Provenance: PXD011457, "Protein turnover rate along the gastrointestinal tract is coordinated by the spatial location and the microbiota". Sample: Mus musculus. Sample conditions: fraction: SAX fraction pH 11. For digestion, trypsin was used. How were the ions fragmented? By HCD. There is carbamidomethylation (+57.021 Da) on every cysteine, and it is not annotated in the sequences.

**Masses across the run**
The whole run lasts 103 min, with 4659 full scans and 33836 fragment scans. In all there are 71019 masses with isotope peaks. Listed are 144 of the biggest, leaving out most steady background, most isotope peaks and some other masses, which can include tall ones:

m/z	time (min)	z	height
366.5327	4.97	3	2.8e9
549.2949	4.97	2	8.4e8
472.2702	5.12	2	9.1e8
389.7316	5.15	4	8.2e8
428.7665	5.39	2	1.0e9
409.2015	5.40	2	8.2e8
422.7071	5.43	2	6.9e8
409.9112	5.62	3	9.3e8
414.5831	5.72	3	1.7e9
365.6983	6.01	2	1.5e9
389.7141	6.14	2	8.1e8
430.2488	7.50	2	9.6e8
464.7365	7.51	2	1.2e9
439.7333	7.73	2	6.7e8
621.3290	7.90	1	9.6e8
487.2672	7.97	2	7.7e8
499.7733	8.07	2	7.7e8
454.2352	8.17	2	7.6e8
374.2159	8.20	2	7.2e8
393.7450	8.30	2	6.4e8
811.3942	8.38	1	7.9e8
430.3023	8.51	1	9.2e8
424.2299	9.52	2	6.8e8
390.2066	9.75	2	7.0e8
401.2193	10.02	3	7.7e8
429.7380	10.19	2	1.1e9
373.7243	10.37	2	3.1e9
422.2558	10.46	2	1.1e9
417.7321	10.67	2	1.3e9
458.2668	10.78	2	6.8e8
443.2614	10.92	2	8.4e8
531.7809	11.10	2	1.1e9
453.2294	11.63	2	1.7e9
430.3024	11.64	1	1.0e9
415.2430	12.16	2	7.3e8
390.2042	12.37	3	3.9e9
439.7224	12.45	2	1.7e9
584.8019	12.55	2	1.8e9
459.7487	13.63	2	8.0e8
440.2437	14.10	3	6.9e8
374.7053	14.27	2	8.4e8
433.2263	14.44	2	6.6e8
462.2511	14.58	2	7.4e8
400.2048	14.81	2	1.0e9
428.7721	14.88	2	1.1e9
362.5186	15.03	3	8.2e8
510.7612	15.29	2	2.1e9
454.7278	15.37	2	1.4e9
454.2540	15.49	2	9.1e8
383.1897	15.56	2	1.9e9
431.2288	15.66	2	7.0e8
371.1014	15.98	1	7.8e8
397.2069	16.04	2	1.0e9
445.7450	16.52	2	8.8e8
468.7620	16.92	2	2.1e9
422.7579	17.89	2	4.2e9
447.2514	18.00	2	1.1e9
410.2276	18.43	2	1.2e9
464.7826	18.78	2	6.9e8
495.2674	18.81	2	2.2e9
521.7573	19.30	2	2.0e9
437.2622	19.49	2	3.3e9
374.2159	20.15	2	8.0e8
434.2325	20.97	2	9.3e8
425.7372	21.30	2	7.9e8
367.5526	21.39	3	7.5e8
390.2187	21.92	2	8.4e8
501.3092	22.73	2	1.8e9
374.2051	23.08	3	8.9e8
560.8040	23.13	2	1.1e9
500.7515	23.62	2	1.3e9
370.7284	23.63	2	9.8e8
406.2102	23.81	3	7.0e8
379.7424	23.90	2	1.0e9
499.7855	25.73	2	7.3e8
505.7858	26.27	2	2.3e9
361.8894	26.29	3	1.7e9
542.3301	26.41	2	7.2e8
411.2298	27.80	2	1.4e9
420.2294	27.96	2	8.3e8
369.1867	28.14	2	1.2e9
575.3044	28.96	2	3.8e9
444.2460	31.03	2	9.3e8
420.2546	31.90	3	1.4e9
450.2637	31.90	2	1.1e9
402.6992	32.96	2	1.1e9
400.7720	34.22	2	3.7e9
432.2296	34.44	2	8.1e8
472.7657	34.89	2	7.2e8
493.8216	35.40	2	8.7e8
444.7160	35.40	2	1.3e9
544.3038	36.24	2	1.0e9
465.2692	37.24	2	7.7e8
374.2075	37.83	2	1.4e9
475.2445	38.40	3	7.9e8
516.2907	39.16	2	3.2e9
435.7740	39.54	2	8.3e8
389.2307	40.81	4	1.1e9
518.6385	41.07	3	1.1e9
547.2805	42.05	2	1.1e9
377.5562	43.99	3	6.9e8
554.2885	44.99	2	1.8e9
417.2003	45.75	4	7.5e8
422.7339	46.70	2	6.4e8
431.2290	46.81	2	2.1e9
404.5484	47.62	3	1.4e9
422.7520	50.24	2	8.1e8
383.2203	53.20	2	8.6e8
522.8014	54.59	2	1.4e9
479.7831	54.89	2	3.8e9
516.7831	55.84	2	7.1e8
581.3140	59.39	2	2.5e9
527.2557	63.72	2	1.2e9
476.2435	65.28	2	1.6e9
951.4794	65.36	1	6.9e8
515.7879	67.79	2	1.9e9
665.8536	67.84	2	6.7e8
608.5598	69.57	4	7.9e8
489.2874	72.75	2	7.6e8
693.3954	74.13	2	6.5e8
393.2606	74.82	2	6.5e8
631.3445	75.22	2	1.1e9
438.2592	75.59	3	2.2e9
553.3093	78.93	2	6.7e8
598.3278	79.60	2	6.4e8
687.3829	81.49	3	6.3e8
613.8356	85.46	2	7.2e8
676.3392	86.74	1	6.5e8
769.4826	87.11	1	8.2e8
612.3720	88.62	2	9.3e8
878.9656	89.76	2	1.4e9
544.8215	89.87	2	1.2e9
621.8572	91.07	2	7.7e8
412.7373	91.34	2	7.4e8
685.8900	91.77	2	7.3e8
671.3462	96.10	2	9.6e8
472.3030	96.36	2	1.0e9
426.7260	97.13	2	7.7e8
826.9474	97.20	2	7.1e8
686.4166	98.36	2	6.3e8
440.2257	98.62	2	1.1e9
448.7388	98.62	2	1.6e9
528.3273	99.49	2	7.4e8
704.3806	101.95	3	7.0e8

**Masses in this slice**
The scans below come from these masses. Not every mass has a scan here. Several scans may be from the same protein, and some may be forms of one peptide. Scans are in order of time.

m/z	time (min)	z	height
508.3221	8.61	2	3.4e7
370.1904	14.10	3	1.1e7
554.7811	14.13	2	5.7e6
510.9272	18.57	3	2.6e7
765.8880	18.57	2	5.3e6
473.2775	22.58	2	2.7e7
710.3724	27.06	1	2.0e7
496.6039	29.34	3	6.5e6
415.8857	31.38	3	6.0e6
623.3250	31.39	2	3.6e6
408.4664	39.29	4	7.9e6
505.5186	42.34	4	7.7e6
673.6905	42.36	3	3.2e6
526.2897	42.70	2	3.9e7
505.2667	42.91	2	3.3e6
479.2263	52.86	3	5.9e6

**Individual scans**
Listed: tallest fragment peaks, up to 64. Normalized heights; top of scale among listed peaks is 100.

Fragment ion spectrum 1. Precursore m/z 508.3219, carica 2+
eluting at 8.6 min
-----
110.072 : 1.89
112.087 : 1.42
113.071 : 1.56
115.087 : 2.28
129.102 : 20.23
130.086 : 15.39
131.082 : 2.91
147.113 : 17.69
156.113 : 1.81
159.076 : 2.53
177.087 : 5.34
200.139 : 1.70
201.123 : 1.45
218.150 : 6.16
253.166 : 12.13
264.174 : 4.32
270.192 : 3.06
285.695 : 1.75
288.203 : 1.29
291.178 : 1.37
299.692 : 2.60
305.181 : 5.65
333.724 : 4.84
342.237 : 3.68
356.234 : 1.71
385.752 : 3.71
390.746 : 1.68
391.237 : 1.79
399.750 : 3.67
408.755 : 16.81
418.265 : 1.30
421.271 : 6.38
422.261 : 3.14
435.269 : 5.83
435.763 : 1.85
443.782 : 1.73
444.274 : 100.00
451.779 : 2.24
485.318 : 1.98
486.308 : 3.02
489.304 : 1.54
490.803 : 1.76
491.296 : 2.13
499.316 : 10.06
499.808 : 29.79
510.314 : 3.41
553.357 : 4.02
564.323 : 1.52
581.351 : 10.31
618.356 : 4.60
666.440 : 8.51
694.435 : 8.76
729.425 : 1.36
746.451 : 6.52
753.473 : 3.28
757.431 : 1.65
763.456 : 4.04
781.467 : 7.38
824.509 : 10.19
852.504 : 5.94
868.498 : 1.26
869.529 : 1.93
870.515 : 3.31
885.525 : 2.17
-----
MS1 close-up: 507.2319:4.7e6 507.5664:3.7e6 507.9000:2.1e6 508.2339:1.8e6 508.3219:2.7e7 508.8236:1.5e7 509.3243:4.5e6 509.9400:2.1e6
Matched peaks:
y1 +K 147.113
y2 +A 218.150
y3 +S 305.181
y4 +I 418.265
y5 +A 489.304
y7 +TR 746.451
y8 2+ +R 451.779
b2 +IR 270.192
b4 2+ +TR 264.174
b5 2+ +A 299.692
b6 2+ +I 356.234
b7 2+ +S 399.750
b8 +A 869.529
b8 2+ 435.269
y1-H2O 129.102
y1-NH3 130.086
y2-H2O 200.139
y2-NH3 201.123
y7-NH3 729.425
y8-NH3 885.525
b2-NH3 253.166
b4-NH3 510.314
b5-NH3 581.351
b5-NH3 2+ 291.178
b6-NH3 694.435
b7-NH3 781.467
b7-H2O 2+ 390.746
b7-NH3 2+ 391.237
b8-NH3 852.504
parent-H2O 2+ 499.316
parent-NH3 2+ 499.808
SA-CO internal 131.082
SA internal 159.076
R-NH3 immonium 112.087
Suggested sequence: IRTRAISAK, probability 99%

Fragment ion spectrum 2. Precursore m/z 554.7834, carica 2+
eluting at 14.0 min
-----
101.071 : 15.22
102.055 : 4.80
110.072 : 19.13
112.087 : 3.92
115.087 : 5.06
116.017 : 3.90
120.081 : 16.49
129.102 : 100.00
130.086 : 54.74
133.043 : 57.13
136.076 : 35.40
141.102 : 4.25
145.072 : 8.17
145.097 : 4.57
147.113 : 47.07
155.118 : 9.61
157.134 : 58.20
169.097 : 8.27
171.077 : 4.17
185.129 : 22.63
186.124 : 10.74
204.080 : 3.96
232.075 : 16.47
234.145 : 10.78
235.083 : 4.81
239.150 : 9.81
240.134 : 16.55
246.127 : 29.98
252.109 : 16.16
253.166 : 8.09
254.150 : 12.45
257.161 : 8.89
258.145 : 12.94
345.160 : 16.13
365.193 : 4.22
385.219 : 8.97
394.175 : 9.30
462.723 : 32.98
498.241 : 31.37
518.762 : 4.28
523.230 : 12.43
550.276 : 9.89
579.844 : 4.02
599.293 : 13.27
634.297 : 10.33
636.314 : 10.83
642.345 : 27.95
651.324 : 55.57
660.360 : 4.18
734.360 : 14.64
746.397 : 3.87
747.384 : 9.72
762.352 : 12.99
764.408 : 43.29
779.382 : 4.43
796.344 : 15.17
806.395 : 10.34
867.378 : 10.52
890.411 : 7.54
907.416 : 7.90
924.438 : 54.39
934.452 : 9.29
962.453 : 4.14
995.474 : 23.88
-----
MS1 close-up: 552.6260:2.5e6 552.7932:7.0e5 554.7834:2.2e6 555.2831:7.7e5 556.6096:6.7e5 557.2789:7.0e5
Matched peaks:
y1 +K 147.113
y2 +S 234.145
y3 +C 394.175
y4 +R 550.276
y5 +T 651.324
y6 +I 764.408
y7 +C 924.438
y7 2+ 462.723
y8 +A 995.474
y8 2+ 498.241
b2 +LA 185.129
b3 +C 345.160
b8 962.453
y1-H2O 129.102
y1-NH3 130.086
y5-NH3 634.297
y6-H2O 746.397
y6-NH3 747.384
y7-NH3 907.416
a2 157.134
AC-CO internal 204.080
AC internal 232.075
R-NH3 immonium 112.087
C(cam) immonium 133.043
Suggested sequence: LACITRCSK, probability 99%

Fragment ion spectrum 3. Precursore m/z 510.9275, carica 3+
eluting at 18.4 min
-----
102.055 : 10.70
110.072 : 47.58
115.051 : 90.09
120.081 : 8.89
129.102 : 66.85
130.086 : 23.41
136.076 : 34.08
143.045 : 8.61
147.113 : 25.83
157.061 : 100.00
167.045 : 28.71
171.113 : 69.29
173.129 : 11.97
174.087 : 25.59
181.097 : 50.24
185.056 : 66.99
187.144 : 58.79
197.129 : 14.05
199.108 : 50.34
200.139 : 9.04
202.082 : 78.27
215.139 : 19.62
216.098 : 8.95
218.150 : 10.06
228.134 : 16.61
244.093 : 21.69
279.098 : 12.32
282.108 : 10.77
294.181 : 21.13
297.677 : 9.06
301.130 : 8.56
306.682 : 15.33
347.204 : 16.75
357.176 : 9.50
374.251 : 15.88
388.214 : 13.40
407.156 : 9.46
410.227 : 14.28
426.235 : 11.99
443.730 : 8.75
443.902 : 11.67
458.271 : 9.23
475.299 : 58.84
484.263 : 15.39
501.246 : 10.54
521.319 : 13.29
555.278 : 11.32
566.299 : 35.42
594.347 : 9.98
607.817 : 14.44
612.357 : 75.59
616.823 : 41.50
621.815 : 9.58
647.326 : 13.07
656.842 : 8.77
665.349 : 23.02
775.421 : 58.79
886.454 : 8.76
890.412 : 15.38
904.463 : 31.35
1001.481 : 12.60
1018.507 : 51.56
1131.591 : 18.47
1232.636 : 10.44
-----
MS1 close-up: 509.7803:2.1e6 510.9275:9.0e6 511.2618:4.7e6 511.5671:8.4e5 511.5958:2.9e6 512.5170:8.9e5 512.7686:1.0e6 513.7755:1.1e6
Matched peaks:
y1 +K 147.113
y2 +A 218.150
y3 +R 374.251
y4 +T 475.299
y5 +H 612.357
y5 2+ 306.682
y6 +Y 775.421
y6 2+ 388.214
y7 +E 904.463
y8 +N 1018.507
y9 +L 1131.591
y9 2+ 566.299
y10 +T 1232.636
y10 2+ 616.823
y11 2+ +P 665.349
y11 3+ 443.902
b2 +SN 202.082
y1-H2O 129.102
y1-NH3 130.086
y2-H2O 200.139
y4-NH3 458.271
y5-H2O 594.347
y5-H2O 2+ 297.677
y7-H2O 886.454
y7-H2O 2+ 443.730
y8-NH3 1001.481
y8-NH3 2+ 501.246
y10-H2O 2+ 607.817
y11-NH3 2+ 656.842
b2-NH3 185.056
b3-NH3 282.108
a2 174.087
PT-CO internal 171.113
PT-H2O internal 181.097
TL-CO internal 187.144
TL-H2O internal 197.129
PT internal 199.108
TL internal 215.139
NE-CO internal 216.098
LN internal 228.134
NE internal 244.093
YH internal 301.130
LNE internal 357.176
NEY internal 407.156
NPTL internal 426.235
PTLNE internal 555.278
E immonium 102.055
H immonium 110.072
Y immonium 136.076
Suggested sequence: SNPTLNEYHTRAK, probability 99%

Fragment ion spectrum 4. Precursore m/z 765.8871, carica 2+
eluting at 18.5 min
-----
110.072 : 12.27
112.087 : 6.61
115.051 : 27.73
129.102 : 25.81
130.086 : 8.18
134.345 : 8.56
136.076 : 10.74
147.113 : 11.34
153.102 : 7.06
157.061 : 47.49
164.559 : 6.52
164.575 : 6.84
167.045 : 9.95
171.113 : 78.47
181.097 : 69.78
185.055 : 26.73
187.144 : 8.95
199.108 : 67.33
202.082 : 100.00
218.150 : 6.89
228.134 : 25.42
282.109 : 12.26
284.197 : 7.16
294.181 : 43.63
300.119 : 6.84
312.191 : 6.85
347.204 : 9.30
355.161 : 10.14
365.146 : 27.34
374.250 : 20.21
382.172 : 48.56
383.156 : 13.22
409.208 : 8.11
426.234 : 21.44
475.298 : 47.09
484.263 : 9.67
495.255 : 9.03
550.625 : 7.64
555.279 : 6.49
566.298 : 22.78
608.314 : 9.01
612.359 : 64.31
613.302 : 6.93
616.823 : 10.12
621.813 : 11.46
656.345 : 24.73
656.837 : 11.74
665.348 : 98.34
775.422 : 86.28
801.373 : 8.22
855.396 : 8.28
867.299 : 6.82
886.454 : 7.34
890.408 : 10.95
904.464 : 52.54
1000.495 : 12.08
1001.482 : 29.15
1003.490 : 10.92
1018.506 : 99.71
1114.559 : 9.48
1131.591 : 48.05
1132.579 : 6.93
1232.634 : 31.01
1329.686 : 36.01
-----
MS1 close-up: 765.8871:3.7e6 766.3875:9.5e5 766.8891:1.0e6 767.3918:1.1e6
The same neutral mass as scan 3, at another charge and at about the same time. Shared peaks include scan 3's y6, y7, y8, y9, y9 2+, y10, y10 2+ and y11 2+.
Matched peaks:
y1 +K 147.113
y2 +A 218.150
y3 +R 374.250
y4 +T 475.298
y5 +H 612.359
y6 +Y 775.422
y7 +E 904.464
y8 +N 1018.506
y9 +L 1131.591
y9 2+ 566.298
y10 +T 1232.634
y10 2+ 616.823
y11 +P 1329.686
y11 2+ 665.348
b2 +SN 202.082
y1-H2O 129.102
y1-NH3 130.086
y7-H2O 886.454
y8-H2O 1000.495
y8-NH3 1001.482
y9-NH3 1114.559
y10-NH3 2+ 608.314
y11-H2O 2+ 656.345
y11-NH3 2+ 656.837
b2-NH3 185.055
b3-NH3 282.109
b4-H2O 382.172
b4-NH3 383.156
b5-H2O 495.255
PT-CO internal 171.113
PT-H2O internal 181.097
PT internal 199.108
LN internal 228.134
PTL-H2O internal 294.181
PTL internal 312.191
NPTL internal 426.234
PTLNE internal 555.279
H immonium 110.072
R-NH3 immonium 112.087
Y immonium 136.076
Suggested sequence: SNPTLNEYHTRAK, probability 99%

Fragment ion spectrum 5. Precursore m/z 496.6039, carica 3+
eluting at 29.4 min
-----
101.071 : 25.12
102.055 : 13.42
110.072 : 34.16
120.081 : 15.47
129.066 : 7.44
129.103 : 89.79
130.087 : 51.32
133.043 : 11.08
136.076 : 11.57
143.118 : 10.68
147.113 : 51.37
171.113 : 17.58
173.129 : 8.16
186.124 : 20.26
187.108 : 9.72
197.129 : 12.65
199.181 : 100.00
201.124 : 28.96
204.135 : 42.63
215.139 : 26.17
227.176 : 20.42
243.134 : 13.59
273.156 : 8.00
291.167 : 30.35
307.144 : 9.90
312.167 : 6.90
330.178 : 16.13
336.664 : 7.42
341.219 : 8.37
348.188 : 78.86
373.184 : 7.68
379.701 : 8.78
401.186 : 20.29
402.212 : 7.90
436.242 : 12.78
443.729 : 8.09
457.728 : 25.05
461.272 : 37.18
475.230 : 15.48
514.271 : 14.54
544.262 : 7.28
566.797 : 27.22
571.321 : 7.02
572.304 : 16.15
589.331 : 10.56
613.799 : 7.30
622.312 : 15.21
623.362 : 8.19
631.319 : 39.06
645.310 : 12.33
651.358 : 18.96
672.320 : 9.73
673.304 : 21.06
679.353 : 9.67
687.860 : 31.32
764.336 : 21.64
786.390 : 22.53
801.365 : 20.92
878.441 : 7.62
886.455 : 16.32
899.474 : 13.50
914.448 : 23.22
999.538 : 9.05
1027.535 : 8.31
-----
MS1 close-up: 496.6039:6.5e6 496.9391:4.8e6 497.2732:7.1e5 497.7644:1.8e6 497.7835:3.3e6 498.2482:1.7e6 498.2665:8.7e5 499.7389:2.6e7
Matched peaks:
y1 +K 147.113
y2 +G 204.135
y3 +S 291.167
y4 +G 348.188
y5 +I 461.272
y6 +Q 589.331
y10 2+ 566.797
y11 2+ +E 631.319
y12 2+ +L 687.860
b2 +LL 227.176
b7 899.474
b8 +Q 1027.535
b8 2+ 514.271
y1-H2O 129.103
y1-NH3 130.087
y2-H2O 186.124
y2-NH3 187.108
y3-H2O 273.156
y4-H2O 330.178
y6-H2O 571.321
y6-NH3 572.304
y11-H2O 2+ 622.312
y12-NH3 2+ 679.353
a2 199.181
a8 999.538
IG-CO internal 143.118
IG internal 171.113
LE-CO internal 215.139
LE internal 243.134
ESR internal 373.184
SRYH internal 544.262
Q immonium 101.071
E immonium 102.055
H immonium 110.072
Y immonium 136.076
Suggested sequence: LLESRYHQIGSGK, probability 99%

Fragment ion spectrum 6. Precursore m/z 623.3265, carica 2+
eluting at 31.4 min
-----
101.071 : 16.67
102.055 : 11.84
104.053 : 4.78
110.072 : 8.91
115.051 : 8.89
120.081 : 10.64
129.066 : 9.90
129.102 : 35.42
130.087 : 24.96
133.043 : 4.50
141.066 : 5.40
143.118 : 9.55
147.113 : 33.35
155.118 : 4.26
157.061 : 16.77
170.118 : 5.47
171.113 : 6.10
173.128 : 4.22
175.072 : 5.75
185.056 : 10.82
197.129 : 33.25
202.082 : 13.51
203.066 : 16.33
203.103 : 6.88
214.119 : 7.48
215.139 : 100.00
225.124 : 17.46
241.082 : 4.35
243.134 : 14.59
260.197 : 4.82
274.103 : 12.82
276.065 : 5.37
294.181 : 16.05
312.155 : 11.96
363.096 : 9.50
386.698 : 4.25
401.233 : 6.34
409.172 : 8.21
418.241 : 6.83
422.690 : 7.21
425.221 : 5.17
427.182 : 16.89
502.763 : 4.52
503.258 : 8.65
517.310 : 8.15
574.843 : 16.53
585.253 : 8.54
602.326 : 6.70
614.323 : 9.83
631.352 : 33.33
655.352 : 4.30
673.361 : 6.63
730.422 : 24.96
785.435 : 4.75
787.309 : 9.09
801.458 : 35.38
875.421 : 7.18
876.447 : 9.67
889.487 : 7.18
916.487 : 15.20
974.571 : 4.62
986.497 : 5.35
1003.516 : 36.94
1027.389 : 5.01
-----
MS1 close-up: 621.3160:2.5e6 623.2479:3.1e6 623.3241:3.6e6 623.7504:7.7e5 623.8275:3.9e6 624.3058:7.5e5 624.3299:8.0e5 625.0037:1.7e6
Matched peaks:
y1 +K 147.113
y3 +RD 418.241
y4 +V 517.310
y5 +N 631.352
y6 +V 730.422
y7 +A 801.458
y7 2+ 401.233
y8 +D 916.487
y9 +S 1003.516
b2 +EL 243.134
y1-H2O 129.102
y1-NH3 130.087
y9-NH3 986.497
b2-H2O 225.124
b3-H2O 312.155
b4-H2O 427.182
a1 102.055
a2 215.139
parent-H2O 2+ 614.323
AV-CO internal 143.118
AV internal 171.113
SD-CO internal 175.072
SD-H2O internal 185.056
SD internal 203.066
VN internal 214.119
SDA internal 274.103
Suggested sequence: ELSDAVNVRDK, probability 99%

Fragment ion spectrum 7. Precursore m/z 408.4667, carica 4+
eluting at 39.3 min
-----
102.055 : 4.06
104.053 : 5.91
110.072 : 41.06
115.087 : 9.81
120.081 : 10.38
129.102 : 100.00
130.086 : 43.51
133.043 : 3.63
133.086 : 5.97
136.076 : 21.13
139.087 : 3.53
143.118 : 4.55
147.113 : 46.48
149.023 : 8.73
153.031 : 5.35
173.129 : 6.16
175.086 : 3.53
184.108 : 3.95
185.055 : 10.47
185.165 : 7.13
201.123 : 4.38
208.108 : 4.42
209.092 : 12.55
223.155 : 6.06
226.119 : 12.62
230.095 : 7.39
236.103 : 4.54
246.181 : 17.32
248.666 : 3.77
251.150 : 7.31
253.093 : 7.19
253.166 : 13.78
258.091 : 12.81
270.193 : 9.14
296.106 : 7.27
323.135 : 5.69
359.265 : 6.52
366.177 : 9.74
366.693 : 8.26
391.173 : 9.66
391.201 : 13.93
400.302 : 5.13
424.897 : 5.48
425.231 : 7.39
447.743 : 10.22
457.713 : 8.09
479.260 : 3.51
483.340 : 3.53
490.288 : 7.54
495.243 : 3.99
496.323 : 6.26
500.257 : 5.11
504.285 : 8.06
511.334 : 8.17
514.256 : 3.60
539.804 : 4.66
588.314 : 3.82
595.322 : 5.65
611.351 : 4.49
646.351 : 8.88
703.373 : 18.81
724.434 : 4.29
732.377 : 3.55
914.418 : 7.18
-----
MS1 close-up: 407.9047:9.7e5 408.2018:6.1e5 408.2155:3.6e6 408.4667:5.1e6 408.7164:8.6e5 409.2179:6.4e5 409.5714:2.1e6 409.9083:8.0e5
Matched peaks:
y1 +K 147.113
y4 +YRE 595.322
y5 +H 732.377
y5 2+ 366.693
y8 2+ +AAD 495.243
b2 +LR 270.193
b4 +LQ 511.334
y1-H2O 129.102
y1-NH3 130.086
b2-NH3 253.166
a4 483.340
E immonium 102.055
M immonium 104.053
H immonium 110.072
Y immonium 136.076
Suggested sequence: LRLQMAADHYREK, probability 90%
Apparently also in the isolation window: DNKPCYKLDHIVK, 4+, precursor 408.22. Ions: y2 246.181, y3 359.265, y4 496.323, y5 611.351, y6 724.434

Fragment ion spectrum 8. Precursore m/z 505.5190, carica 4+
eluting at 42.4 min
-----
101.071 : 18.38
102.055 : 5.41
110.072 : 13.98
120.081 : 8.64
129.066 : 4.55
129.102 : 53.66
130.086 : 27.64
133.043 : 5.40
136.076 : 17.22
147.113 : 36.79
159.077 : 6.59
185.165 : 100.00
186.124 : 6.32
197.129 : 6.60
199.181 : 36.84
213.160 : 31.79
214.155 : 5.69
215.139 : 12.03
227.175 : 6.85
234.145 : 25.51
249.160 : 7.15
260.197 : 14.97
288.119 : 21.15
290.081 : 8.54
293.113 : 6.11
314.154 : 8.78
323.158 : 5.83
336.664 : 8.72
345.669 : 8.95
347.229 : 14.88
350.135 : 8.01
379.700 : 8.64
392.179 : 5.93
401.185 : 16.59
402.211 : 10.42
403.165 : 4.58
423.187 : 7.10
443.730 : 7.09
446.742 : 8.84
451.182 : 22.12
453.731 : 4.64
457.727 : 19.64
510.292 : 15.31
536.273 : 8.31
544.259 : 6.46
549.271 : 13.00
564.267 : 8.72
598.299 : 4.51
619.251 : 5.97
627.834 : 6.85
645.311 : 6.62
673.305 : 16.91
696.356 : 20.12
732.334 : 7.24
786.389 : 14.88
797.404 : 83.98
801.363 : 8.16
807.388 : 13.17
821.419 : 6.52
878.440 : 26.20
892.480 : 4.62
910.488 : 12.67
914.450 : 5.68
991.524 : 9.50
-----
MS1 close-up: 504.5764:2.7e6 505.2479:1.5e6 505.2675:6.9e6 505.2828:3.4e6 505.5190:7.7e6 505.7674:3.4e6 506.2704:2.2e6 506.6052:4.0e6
Matched peaks:
y1 +K 147.113
y2 +I 260.197
y4 +CE 549.271
y7 +SGK 821.419
y8 +G 878.440
y9 +I 991.524
b2 +LL 227.175
y1-H2O 129.102
y1-NH3 130.086
y7-H2O 2+ 402.211
a2 199.181
CEI internal 403.165
SRYH internal 544.259
Q immonium 101.071
E immonium 102.055
H immonium 110.072
C(cam) immonium 133.043
Y immonium 136.076
Suggested sequence: LLESRYHQIGSGKCEIK at M+1, probability 90%

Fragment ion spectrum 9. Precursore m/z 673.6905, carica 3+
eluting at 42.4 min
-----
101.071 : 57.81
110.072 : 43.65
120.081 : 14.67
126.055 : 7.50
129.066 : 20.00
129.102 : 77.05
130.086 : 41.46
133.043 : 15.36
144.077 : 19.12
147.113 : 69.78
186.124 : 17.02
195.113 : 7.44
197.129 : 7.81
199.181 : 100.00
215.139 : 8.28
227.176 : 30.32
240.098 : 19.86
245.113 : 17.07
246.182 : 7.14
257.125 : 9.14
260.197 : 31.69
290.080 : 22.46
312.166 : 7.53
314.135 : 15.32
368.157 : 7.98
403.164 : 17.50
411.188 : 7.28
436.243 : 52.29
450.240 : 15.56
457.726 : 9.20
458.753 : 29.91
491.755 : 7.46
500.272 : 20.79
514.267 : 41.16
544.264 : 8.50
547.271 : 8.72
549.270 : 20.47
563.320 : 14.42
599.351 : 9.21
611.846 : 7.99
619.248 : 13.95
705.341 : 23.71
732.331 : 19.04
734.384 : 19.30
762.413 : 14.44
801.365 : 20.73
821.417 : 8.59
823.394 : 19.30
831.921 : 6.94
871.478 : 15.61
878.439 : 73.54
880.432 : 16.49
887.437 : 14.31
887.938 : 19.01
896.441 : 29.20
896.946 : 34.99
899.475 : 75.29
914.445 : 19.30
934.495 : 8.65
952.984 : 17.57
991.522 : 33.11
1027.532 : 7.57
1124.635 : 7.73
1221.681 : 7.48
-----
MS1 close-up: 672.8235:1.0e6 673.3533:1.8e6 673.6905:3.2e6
Matched peaks:
y1 +K 147.113
y2 +I 260.197
y4 +CE 549.270
y6 +GK 734.384
y7 +S 821.417
y8 +G 878.439
y9 +I 991.522
y14 2+ 831.921
y15 2+ +E 896.441
y16 2+ +L 952.984
b2 +LL 227.176
b5 +ESR 599.351
b6 +Y 762.413
b7 +H 899.475
b7 2+ 450.240
b8 +Q 1027.532
b8 2+ 514.267
y1-H2O 129.102
y1-NH3 130.086
y15-H2O 2+ 887.437
y15-NH3 2+ 887.938
a2 199.181
a7 871.478
GK internal 186.124
CE internal 290.080
CEI internal 403.164
SRYH internal 544.264
Q immonium 101.071
H immonium 110.072
C(cam) immonium 133.043
y15 2+ M+1 896.946
Suggested sequence: LLESRYHQIGSGKCEIK at M+1, probability 99%

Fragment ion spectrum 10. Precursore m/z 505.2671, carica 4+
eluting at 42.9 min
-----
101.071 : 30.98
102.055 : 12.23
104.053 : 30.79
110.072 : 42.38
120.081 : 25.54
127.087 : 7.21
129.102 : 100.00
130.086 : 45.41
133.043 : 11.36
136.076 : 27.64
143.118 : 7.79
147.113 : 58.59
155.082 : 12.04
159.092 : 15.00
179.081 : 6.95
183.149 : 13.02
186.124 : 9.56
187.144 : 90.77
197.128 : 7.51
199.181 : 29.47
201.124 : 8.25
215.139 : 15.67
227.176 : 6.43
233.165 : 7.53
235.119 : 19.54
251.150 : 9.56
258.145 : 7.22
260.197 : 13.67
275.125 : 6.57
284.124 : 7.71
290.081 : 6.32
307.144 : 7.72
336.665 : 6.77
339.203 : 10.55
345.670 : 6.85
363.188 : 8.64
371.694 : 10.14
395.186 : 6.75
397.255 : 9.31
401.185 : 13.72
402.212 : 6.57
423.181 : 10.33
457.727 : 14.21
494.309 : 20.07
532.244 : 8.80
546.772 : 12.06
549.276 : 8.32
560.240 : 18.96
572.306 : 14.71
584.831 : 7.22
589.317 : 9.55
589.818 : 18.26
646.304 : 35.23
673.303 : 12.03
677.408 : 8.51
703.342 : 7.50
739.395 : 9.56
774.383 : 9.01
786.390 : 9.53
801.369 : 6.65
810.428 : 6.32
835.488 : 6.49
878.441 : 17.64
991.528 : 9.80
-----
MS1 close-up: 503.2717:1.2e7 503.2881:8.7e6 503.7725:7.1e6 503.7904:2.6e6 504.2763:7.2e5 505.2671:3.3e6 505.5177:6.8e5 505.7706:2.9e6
Against scan 5, the neutral mass is about 530.25 Da heavier. Recurring here: that scan's b2 and y1. Shifted by that mass: scan 5's y4 to 878.441 (y8 here), y5 to 991.528 (y9 here).
Matched peaks:
y1 +K 147.113
y2 +I 260.197
y4 +CE 549.276
y8 878.441
y9 +I 991.528
b2 +LL 227.176
y1-H2O 129.102
y1-NH3 130.086
y4-NH3 532.244
y7-H2O 2+ 402.212
a2 199.181
IGS internal 258.145
Q immonium 101.071
E immonium 102.055
H immonium 110.072
C(cam) immonium 133.043
Y immonium 136.076
Suggested sequence: LLESRYHQIGSGKCEIK, probability 90%

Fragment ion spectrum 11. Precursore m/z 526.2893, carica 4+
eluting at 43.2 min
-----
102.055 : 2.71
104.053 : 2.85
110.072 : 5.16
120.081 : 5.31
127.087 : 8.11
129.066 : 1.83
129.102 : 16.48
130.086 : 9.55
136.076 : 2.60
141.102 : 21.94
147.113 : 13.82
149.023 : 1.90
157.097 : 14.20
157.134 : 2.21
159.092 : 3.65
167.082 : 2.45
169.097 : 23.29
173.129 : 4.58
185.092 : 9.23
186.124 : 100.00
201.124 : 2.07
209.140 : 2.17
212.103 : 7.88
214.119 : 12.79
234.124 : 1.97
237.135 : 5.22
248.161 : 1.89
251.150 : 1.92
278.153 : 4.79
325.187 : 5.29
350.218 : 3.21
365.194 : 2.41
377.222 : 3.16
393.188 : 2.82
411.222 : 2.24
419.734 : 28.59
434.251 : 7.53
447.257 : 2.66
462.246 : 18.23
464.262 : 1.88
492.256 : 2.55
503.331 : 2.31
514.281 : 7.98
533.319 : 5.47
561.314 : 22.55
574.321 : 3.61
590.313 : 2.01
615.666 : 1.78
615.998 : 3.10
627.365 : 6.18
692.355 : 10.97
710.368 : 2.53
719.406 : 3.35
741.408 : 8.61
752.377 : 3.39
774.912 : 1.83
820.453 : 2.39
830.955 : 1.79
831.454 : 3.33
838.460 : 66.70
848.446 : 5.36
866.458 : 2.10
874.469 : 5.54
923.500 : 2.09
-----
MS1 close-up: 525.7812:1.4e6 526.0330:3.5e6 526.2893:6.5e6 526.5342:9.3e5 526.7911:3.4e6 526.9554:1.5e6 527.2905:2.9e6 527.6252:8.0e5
Matched peaks:
y1 +K 147.113
y2 +T 248.161
y4 +RV 503.331
y6 +TD 719.406
y7 +E 848.446
y14 2+ 830.955
y15 2+ +S 874.469
y16 3+ +P 615.666
b2 +AP 169.097
y1-H2O 129.102
y1-NH3 130.086
a2 141.102
E immonium 102.055
y16 3+ M+1 615.998
y14 2+ M+1 831.454
Suggested sequence: APSPSINRQTSIETDRVTK at M+2, probability 90%

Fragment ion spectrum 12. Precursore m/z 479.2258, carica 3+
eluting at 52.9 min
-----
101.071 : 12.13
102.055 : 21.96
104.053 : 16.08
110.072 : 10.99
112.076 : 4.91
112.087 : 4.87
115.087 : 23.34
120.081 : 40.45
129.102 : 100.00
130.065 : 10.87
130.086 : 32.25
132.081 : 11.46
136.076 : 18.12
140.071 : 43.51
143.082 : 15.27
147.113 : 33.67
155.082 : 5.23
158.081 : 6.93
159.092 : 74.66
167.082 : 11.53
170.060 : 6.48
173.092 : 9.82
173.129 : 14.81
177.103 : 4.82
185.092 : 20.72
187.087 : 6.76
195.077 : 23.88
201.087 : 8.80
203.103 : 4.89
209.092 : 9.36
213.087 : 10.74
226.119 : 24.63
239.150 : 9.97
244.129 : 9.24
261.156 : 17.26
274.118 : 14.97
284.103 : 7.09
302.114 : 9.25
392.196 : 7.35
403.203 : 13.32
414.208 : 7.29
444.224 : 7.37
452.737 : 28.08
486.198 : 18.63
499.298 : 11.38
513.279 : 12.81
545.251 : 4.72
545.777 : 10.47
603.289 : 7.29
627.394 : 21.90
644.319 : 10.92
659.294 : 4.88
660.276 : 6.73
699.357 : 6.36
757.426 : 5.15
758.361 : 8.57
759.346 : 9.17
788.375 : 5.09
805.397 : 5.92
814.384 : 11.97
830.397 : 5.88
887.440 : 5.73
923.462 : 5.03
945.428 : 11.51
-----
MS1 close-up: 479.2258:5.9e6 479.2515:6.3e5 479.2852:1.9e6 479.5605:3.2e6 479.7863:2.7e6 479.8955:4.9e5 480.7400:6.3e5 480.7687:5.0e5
Matched peaks:
y1 +K 147.113
y2 +N 261.156
y3 +M 392.196
y6 +RQE 805.397
y6 2+ 403.203
y7 2+ +V 452.737
y8 2+ +W 545.777
y9 2+ +D 603.289
y1-H2O 129.102
y1-NH3 130.086
y2-NH3 244.129
y6-NH3 788.375
y7-NH3 887.440
y7-NH3 2+ 444.224
b2-H2O 213.087
a1 102.055
a2 203.103
RQE internal 414.208
VRQE internal 513.279
RQEM internal 545.251
Q immonium 101.071
M immonium 104.053
R-NH3 immonium 112.087
W immonium 159.092
Suggested sequence: ETDWVRQEMNK, probability 99%

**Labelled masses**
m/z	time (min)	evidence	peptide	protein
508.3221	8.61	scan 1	IRTRAISAK	Dhx9
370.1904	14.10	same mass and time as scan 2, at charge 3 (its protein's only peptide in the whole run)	LACITRCSK	Rabgef1 (rests on one peptide)
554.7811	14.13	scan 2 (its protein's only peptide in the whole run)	LACITRCSK	Rabgef1 (rests on one peptide)
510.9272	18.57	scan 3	SNPTLNEYHTRAK	Apoa1
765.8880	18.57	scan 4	SNPTLNEYHTRAK	Apoa1
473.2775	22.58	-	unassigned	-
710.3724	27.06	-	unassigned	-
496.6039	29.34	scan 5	LLESRYHQIGSGK	Hnrnpdl
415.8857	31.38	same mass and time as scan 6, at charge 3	ELSDAVNVRDK	Tax1bp1
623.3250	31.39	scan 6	ELSDAVNVRDK	Tax1bp1
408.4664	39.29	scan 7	LRLQMAADHYREK	Tax1bp1
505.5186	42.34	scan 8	LLESRYHQIGSGKCEIK at M+1	Hnrnpdl
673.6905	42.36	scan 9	LLESRYHQIGSGKCEIK at M+1	Hnrnpdl
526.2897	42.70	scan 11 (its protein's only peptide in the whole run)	APSPSINRQTSIETDRVTK at M+2	Rabgef1 (rests on one peptide)
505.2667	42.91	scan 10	LLESRYHQIGSGKCEIK	Hnrnpdl
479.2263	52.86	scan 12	ETDWVRQEMNK	Apoa1

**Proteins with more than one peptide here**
- Scans 2 and 11: 2 peptides of Rab5 GDP/GTP exchange factor (Rabgef1, Q9JM13). These scans cover residues 122-140 and 288-296 of its 491 residues.
- Scans 3, 4 and 12: 2 peptides of Apolipoprotein A-I (Apoa1, Q00623). These scans cover residues 101-111 and 206-218 of its 264 residues.
- Scans 5, 8, 9 and 10: 2 peptides of Heterogeneous nuclear ribonucleoprotein D-like (Hnrnpdl, Q9Z130). These scans cover residues 171-187 of its 301 residues.
- Scans 6 and 7: 2 peptides of Tax1-binding protein 1 homolog (Tax1bp1, Q3UKC1). These scans cover residues 376-386 and 440-452 of its 814 residues.